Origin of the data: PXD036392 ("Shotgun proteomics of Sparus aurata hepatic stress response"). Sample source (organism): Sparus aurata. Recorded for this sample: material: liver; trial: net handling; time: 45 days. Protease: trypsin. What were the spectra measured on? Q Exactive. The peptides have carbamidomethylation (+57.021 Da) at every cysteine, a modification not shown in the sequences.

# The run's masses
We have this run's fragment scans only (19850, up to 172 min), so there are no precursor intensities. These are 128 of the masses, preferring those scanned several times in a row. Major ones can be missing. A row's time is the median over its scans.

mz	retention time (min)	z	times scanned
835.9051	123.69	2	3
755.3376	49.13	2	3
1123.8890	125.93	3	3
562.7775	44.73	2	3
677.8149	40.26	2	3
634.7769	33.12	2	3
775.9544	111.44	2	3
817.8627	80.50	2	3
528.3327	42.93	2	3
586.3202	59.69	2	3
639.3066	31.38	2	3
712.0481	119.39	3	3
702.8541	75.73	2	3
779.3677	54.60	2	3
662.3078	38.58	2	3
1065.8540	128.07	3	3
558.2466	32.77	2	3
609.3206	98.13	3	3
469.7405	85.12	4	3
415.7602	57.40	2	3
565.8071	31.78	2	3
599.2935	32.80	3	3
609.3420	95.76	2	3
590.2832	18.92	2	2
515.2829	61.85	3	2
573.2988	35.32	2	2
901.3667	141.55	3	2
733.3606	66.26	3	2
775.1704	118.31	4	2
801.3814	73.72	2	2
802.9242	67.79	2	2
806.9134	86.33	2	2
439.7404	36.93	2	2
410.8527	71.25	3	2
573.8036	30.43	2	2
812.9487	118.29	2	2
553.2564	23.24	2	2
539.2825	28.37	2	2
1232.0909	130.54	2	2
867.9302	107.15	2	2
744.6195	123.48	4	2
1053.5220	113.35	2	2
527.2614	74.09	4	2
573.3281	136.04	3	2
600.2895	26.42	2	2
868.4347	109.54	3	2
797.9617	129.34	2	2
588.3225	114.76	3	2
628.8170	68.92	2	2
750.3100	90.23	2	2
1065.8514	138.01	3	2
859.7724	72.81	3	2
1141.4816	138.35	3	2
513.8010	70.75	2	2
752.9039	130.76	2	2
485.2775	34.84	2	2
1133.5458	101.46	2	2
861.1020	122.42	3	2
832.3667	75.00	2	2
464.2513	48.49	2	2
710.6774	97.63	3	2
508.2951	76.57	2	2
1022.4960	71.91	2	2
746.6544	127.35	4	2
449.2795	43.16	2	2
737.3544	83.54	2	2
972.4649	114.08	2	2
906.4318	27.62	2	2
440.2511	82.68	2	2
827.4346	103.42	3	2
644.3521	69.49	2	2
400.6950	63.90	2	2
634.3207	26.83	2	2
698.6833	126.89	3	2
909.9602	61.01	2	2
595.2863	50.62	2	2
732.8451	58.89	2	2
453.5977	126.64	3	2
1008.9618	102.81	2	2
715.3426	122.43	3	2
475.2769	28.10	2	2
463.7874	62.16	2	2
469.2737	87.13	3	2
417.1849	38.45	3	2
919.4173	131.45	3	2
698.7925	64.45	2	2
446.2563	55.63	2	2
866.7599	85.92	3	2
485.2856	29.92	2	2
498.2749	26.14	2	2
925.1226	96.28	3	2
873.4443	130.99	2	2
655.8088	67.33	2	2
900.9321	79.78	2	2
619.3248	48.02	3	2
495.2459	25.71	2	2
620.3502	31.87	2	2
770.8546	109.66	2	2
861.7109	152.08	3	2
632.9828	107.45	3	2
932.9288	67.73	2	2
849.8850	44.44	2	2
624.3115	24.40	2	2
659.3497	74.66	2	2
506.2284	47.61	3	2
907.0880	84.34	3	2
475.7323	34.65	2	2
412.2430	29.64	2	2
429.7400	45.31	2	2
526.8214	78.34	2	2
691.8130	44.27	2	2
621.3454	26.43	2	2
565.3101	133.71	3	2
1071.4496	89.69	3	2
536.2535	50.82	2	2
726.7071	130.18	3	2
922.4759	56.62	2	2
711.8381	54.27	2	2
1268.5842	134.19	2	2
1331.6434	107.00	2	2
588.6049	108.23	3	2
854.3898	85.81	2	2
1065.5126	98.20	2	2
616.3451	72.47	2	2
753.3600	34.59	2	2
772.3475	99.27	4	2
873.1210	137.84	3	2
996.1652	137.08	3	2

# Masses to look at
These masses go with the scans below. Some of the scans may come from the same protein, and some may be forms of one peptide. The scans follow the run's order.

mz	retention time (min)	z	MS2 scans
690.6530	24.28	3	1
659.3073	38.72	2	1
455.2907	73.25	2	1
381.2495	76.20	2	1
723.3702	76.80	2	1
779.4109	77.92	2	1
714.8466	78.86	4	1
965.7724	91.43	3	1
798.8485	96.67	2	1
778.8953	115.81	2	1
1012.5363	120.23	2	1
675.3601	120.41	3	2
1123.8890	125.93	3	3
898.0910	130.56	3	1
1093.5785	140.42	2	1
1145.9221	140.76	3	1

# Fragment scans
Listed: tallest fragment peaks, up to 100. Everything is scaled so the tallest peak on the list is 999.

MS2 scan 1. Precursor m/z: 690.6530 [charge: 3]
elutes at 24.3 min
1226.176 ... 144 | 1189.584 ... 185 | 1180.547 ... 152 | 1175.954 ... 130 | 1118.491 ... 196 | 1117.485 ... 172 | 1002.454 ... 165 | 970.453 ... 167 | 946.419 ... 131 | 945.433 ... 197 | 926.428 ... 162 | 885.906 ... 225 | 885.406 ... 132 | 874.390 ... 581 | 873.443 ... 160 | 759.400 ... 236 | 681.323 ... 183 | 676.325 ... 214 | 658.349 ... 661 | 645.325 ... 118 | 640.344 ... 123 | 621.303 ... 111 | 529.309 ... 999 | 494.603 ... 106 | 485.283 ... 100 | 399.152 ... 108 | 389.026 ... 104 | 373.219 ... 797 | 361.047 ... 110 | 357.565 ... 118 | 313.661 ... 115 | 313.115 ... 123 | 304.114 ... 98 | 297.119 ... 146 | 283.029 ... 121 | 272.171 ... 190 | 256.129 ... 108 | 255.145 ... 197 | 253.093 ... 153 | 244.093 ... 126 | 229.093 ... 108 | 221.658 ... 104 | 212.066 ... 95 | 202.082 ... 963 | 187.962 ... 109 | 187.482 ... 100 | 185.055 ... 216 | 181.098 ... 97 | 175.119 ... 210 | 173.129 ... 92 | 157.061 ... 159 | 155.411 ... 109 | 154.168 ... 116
Interpretation: SNVDVDHNTTNNTEGVTPR - 0.99
From: Protein phosphatase 1 regulatory subunit 37 (PPP1R37, A0A671W347)
Labelled peaks:
m/z 175.12: y1
m/z 185.06: b2-17
m/z 202.08: b2
m/z 229.09: NN internal
m/z 253.09: DH internal
m/z 255.15: y2-17
m/z 272.17: y2
m/z 373.22: y3
m/z 399.15: b4-17
m/z 529.31: y5
m/z 640.34: y6-18
m/z 658.35: y6
m/z 759.40: y7
m/z 873.44: y8
m/z 885.41: y16^2
m/z 885.91: y16^2 iso1
m/z 926.43: y17-17^2
m/z 970.45: y9-17
m/z 1189.58: y11

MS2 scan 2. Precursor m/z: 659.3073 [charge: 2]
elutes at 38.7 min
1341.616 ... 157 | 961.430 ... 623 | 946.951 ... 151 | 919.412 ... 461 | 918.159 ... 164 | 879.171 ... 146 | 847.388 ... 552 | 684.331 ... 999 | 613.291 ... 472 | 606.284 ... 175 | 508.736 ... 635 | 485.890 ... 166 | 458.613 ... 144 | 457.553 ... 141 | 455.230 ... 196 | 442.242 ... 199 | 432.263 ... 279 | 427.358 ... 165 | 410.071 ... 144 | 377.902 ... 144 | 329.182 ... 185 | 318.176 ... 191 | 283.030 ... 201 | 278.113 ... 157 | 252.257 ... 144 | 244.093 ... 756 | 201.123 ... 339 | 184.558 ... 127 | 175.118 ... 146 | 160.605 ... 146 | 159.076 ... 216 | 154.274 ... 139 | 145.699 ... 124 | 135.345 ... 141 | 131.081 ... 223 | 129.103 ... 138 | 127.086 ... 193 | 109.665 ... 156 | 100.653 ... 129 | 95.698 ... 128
Interpretation: AGDINYASSTYR - 0.99
From: Arsenite methyltransferase (zgc:153372, A0A671XKW9)
Labelled peaks:
m/z 175.12: y1
m/z 244.09: b3
m/z 613.29: y5
m/z 684.33: y6
m/z 847.39: y7
m/z 961.43: y8

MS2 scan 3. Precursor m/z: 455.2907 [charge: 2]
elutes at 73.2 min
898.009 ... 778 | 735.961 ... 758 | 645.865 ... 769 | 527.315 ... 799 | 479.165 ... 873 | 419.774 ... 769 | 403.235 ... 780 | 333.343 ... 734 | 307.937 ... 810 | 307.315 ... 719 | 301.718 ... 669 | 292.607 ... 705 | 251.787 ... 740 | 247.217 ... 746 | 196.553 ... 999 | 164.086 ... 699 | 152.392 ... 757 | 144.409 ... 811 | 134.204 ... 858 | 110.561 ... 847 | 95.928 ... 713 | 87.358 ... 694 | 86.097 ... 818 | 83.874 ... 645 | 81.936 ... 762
Interpretation: LRLSHKR - 0.60
From: DNA helicase (XRCC6, A0A671TZ73), if the peptide is right
Labelled peaks:
m/z 86.10: Imm-L/I
m/z 527.32: y4

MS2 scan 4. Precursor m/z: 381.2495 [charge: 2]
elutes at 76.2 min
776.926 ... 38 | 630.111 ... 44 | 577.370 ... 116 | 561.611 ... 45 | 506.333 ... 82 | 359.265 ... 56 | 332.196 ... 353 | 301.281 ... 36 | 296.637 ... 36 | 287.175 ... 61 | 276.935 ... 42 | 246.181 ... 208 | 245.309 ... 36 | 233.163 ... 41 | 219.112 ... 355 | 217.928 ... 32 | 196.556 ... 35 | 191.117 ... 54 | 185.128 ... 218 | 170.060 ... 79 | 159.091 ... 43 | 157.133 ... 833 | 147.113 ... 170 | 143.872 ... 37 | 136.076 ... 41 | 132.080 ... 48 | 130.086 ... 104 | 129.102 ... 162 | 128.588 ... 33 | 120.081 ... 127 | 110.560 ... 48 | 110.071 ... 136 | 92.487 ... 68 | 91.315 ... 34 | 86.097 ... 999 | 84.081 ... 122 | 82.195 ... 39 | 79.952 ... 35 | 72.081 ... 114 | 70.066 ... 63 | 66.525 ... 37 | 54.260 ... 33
Interpretation: ALAFLVK - 0.85
From: N-acetyltaurine hydrolase (PTER, A0A671VWX0)
Labelled peaks:
m/z 72.08: Imm-V
m/z 84.08: Imm-K-17
m/z 86.10: Imm-L/I
m/z 120.08: Imm-F
m/z 129.10: y1-18
m/z 130.09: y1-17
m/z 147.11: y1
m/z 157.13: a2
m/z 185.13: b2
m/z 191.12: AF-28 internal
m/z 219.11: AF internal
m/z 246.18: y2
m/z 332.20: LAF internal
m/z 359.27: y3
m/z 506.33: y4
m/z 577.37: y5

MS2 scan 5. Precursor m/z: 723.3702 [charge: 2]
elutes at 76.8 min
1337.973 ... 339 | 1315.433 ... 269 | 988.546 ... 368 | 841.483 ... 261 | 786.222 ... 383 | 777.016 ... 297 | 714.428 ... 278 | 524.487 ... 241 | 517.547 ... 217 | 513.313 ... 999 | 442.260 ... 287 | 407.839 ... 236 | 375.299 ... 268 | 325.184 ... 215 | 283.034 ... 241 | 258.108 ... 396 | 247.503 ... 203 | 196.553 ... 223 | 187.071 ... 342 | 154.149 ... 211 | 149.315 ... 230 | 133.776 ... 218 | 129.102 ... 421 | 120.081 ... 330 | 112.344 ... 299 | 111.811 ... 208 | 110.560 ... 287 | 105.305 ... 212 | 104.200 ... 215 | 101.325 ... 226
Interpretation: GERDSQNQAVLTK - 0.60
From: COP9 signalosome complex subunit 1 (GPS1, A0A671VGP9), if the peptide is right
Labelled peaks:
m/z 129.10: y1-18
m/z 187.07: b2
m/z 442.26: y8-18^2
m/z 988.55: y9

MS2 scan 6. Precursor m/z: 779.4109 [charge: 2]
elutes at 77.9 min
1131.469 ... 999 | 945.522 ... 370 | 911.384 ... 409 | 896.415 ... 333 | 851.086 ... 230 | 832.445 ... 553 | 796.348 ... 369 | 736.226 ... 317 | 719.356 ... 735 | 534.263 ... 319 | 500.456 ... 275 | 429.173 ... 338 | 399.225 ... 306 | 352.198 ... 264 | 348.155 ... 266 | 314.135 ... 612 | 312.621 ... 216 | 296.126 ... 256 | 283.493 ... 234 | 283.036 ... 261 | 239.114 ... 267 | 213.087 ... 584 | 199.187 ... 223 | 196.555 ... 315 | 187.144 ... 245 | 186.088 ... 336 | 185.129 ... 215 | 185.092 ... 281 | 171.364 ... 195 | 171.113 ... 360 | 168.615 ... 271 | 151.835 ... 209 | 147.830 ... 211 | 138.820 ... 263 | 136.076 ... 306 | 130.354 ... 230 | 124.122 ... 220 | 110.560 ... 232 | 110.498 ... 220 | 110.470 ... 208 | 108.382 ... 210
Interpretation: IANADQLLTQDVEK - 0.90
From: ATP-binding cassette sub-family D member 3 (ABCD3, A0A671Y0Z1)
Labelled peaks:
m/z 185.13: b2
m/z 352.20: b4-18
m/z 719.36: y6
m/z 832.45: y7
m/z 945.52: y8

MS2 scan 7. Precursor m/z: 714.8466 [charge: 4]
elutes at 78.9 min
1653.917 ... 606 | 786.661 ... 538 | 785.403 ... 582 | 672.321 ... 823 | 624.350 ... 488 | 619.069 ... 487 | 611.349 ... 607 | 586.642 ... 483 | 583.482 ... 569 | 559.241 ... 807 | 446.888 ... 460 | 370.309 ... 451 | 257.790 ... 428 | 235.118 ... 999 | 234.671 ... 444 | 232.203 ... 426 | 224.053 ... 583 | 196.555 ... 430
Interpretation: HPPVVNQVECHPYLSQADLLSHCR - 0.60
From: alcohol dehydrogenase (NADP(+)) (akr1a1a, A0A671VS04), if the peptide is right
Labelled peaks:
m/z 235.12: b2
m/z 559.24: y4
m/z 672.32: y5
m/z 785.40: y6

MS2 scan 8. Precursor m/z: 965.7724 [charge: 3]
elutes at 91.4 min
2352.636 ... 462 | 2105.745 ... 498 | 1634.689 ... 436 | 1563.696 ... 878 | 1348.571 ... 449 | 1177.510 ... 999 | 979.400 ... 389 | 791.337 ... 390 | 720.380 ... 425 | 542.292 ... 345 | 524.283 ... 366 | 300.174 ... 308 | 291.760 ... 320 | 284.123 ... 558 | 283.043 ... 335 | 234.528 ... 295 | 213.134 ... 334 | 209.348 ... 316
Interpretation: TGLQAAPADLCYAGPEDVACDVCTGRK - 0.60
From: Tripartite motif-containing protein 16-like (A0A671WNZ0), if the peptide is right
Labelled peaks:
m/z 284.12: PAD internal
m/z 524.28: b6-18
m/z 542.29: b6
m/z 720.38: y6
m/z 1177.51: y21^2
m/z 1563.70: y14

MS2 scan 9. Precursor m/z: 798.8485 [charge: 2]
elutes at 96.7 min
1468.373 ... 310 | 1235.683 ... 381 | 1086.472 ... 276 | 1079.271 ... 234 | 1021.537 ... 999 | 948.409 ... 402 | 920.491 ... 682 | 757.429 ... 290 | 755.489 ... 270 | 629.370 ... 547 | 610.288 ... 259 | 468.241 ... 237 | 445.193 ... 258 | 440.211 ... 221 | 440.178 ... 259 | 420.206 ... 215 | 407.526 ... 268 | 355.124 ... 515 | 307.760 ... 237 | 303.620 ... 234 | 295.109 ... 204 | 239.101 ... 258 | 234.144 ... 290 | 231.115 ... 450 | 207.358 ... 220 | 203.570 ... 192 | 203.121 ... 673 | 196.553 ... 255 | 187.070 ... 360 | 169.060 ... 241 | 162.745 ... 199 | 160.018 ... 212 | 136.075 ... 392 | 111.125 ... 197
Interpretation: EGGELYFSDMYASK - 0.90
From: Arsenite methyltransferase (zgc:153372, A0A671XKW9)
Labelled peaks:
m/z 136.08: Imm-Y
m/z 169.06: b2-18
m/z 187.07: b2
m/z 234.14: y2
m/z 355.12: b4-18
m/z 468.24: y4
m/z 948.41: y8
Probably mixed in: MVMTLTYQGVQAVR/2 at m/z 798.92, with b2 231.12, y6 629.37, y7 757.43, y8 920.49, y9 1021.54

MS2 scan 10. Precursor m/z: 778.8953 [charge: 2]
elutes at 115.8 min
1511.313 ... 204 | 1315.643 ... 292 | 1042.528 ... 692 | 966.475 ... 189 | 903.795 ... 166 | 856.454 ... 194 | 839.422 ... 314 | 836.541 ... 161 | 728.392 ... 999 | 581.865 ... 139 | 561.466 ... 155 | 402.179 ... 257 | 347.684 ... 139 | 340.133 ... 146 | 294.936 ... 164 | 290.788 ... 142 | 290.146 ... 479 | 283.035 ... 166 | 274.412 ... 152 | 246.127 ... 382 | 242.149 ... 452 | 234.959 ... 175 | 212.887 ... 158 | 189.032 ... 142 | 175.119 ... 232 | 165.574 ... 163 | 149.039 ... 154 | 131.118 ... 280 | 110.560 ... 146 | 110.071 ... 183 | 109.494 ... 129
Interpretation: LQCLWQPIIDDR - 0.99
From: trypsin (LOC115578952, A0A671W1D8)
Labelled peaks:
m/z 175.12: y1
m/z 242.15: b2
m/z 290.15: y2
m/z 402.18: b3
m/z 728.39: y6
m/z 839.42: y7-17
m/z 856.45: y7
m/z 1042.53: y8
m/z 1315.64: y10

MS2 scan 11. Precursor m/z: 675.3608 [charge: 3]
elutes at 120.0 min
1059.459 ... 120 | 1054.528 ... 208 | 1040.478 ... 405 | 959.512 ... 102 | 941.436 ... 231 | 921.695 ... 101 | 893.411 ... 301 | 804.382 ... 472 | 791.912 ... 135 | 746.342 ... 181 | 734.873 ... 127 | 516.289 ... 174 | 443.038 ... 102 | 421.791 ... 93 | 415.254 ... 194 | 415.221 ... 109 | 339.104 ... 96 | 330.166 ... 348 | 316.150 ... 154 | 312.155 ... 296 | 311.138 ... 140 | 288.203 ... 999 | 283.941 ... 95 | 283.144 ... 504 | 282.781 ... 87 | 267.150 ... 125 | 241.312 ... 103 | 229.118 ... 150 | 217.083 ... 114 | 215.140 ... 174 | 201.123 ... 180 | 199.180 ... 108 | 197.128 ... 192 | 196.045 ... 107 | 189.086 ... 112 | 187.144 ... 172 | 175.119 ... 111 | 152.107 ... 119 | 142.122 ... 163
Interpretation: LTDIIVSEVLHGADGTDIR - 0.90
From: N-acetyltaurine hydrolase (PTER, A0A671VWX0)
Labelled peaks:
m/z 175.12: y1
m/z 187.14: a2
m/z 189.09: TD-28 internal
m/z 197.13: b2-18
m/z 201.12: DI-28 internal
m/z 215.14: b2
m/z 217.08: TD internal
m/z 229.12: DI internal
m/z 288.20: y2
m/z 312.16: b3-18
m/z 316.15: VSE internal
m/z 330.17: b3
m/z 415.22: VSEV internal
m/z 734.87: y14^2
m/z 804.38: y8
m/z 941.44: y9
m/z 1054.53: y10
Probably mixed in: YFFFDDGNGLR/2 at m/z 675.81, with b2 311.14, y5 516.29, y7 746.34, y8 893.41, y9 1040.48

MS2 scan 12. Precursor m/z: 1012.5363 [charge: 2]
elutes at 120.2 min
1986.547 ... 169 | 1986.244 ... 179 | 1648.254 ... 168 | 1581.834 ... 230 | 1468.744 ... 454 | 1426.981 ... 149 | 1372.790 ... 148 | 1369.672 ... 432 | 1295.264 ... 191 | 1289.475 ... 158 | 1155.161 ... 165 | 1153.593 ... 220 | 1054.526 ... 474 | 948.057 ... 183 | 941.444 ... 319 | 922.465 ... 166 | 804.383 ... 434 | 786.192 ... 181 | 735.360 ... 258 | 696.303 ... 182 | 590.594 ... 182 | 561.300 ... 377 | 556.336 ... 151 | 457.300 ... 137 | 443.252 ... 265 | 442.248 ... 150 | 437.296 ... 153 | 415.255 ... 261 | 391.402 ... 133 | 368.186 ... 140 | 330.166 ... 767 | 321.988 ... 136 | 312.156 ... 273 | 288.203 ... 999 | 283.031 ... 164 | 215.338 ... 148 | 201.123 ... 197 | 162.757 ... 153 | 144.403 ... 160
Same neutral mass as scan 11, at another charge and at about the same time. Shared peaks include that scan's b3, y2, y8, y9 and y10.
Interpretation: LTDIIVSEVLHGADGTDIR - 0.99
From: N-acetyltaurine hydrolase (PTER, A0A671VWX0)
Labelled peaks:
m/z 288.20: y2
m/z 312.16: b3-18
m/z 330.17: b3
m/z 415.26: a4
m/z 443.25: b4
m/z 556.34: b5
m/z 561.30: y5
m/z 804.38: y8
m/z 941.44: y9
m/z 1054.53: y10
m/z 1153.59: y11
m/z 1369.67: y13
m/z 1468.74: y14
m/z 1581.83: y15

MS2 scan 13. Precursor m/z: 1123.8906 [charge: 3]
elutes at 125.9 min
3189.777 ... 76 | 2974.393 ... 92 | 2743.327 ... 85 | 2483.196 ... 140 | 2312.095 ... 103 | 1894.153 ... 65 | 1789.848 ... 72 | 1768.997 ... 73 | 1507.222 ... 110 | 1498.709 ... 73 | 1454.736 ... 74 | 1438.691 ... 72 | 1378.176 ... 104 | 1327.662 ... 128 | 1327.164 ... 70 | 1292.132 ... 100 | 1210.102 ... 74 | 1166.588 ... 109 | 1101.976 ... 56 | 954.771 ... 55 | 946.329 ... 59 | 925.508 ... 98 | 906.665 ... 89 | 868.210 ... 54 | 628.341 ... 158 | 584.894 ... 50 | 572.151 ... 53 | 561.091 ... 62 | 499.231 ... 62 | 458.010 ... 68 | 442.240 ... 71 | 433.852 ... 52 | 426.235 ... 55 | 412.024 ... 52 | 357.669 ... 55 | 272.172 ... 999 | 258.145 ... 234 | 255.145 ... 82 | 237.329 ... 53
Interpretation: SVAVCVTAYSPLGSGDRPWASPGEPSLLQDPR - 0.90
From: alcohol dehydrogenase (NADP(+)) (akr1a1a, A0A671VS04)
Labelled peaks:
m/z 255.15: y2-17
m/z 258.15: b3
m/z 272.17: y2
m/z 499.23: b5-18
m/z 628.34: y5
m/z 925.51: y8
m/z 1166.59: y22^2
m/z 1210.10: y23^2
m/z 1327.16: y25^2
m/z 1327.66: y25^2 iso1
m/z 1498.71: y28-17^2
m/z 1507.22: y28^2

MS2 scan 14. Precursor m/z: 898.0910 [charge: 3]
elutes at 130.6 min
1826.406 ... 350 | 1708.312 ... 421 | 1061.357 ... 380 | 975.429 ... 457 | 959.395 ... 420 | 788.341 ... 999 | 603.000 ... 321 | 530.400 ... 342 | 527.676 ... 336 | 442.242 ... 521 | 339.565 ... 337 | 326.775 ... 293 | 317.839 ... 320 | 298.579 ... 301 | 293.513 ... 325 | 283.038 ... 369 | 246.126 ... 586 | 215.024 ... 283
Interpretation: CIAPVTMSDVVLGQYVGNPDGEGDAK - 0.60
From: Glucose-6-phosphate 1-dehydrogenase (G6PD, A0A671W2T6), if the peptide is right
Labelled peaks:
m/z 246.13: a2
m/z 788.34: y8
m/z 959.40: y10
m/z 975.43: b9

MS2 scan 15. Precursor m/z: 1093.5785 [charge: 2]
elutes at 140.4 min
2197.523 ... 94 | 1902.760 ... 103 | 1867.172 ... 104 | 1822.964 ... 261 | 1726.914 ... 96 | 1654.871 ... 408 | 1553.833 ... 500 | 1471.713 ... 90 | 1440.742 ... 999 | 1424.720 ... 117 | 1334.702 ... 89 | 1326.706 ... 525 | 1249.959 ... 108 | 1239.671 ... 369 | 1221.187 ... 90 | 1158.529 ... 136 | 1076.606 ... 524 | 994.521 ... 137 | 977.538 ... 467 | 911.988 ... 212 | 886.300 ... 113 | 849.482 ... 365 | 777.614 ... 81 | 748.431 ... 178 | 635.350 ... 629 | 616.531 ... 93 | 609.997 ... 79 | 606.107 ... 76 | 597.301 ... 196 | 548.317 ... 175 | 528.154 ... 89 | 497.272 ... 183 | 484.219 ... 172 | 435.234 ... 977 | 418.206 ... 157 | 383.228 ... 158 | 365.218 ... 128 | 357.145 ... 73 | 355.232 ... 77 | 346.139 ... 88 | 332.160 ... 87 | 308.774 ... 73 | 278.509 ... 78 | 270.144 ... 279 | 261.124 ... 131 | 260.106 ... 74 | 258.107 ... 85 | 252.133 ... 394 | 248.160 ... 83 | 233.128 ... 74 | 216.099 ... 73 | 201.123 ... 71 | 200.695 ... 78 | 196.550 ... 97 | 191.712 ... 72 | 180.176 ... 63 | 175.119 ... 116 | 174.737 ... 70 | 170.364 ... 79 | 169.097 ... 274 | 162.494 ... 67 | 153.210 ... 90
Interpretation: LSYPATLNSYVQTISLPYR - 0.99
From: trypsin (LOC115578952, A0A671W1D8)
Labelled peaks:
m/z 169.10: PA internal
m/z 175.12: y1
m/z 201.12: b2
m/z 233.13: YP-28 internal
m/z 252.13: PAT-18 internal
m/z 261.12: YP internal
m/z 270.14: PAT internal
m/z 332.16: YPA internal
m/z 383.23: PATL internal
m/z 418.21: y3-17
m/z 435.23: y3
m/z 497.27: PATLN internal
m/z 548.32: y4
m/z 635.35: y5
m/z 748.43: y6
m/z 849.48: y7
m/z 911.99: y16^2
m/z 977.54: y8
m/z 1076.61: y9
m/z 1239.67: y10
m/z 1326.71: y11
m/z 1440.74: y12
m/z 1553.83: y13
m/z 1654.87: y14
m/z 1822.96: y16

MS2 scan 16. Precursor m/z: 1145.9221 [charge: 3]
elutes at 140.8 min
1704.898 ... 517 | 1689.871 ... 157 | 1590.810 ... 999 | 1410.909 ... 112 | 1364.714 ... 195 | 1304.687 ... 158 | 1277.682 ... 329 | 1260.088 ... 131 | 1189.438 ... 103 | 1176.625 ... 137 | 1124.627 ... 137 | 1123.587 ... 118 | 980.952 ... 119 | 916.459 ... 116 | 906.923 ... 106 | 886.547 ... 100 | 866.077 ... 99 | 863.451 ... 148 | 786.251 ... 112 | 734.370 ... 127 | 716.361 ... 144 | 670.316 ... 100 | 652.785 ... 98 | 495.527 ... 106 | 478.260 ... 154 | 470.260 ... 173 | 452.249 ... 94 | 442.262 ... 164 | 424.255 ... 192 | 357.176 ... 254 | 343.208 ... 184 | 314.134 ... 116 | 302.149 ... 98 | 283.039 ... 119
Interpretation: ELNIYTPVPSSAQAQFVPESPGFIQSGITTTR - 0.90
From: MICOS complex subunit (apool, A0A671YGB1)
Labelled peaks:
m/z 302.15: PGF internal
m/z 314.13: PES internal
m/z 357.18: b3
m/z 442.26: a4
m/z 452.25: b4-18
m/z 470.26: b4
m/z 478.26: y4
m/z 716.36: b6-18
m/z 734.37: b6
m/z 863.45: y8
m/z 1277.68: y12
m/z 1364.71: y13
m/z 1590.81: y15
m/z 1689.87: y16

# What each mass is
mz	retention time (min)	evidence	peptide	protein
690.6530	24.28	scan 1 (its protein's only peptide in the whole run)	SNVDVDHNTTNNTEGVTPR	PPP1R37 (rests on one peptide)
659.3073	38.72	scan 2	AGDINYASSTYR	Arsenite methyltransferase (A0A671XKW9)
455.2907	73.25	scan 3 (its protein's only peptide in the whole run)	LRLSHKR (uncertain)	XRCC6, if the peptide is right (rests on one peptide)
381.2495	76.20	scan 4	ALAFLVK	PTER
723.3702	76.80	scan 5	GERDSQNQAVLTK (uncertain)	GPS1, if the peptide is right
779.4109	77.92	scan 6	IANADQLLTQDVEK	ABCD3
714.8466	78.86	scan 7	HPPVVNQVECHPYLSQADLLSHCR (uncertain)	akr1a1a, if the peptide is right
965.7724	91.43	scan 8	TGLQAAPADLCYAGPEDVACDVCTGRK (uncertain)	Tripartite motif-containing protein 16-like (A0A671WNZ0), if the peptide is right
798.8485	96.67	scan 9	EGGELYFSDMYASK	Arsenite methyltransferase (A0A671XKW9)
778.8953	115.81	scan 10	LQCLWQPIIDDR	trypsin (A0A671W1D8)
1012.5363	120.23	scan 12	LTDIIVSEVLHGADGTDIR	PTER
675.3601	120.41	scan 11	LTDIIVSEVLHGADGTDIR	PTER
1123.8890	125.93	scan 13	SVAVCVTAYSPLGSGDRPWASPGEPSLLQDPR	akr1a1a
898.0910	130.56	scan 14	CIAPVTMSDVVLGQYVGNPDGEGDAK (uncertain)	G6PD, if the peptide is right
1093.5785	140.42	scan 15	LSYPATLNSYVQTISLPYR	trypsin (A0A671W1D8)
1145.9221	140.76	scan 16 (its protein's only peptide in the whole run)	ELNIYTPVPSSAQAQFVPESPGFIQSGITTTR	apool (rests on one peptide)

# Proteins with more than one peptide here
- Scans 2 and 9: 2 peptides of Arsenite methyltransferase (zgc:153372, A0A671XKW9). These scans cover residues 177-190 and 247-258 of its 362 residues.
- Scans 4, 11 and 12: 2 peptides of N-acetyltaurine hydrolase (PTER, A0A671VWX0). These scans cover residues 145-163 and 280-286 of its 349 residues.
- Scans 10 and 15: 2 peptides of trypsin (LOC115578952, A0A671W1D8). These scans cover residues 111-129 and 156-167 of its 244 residues.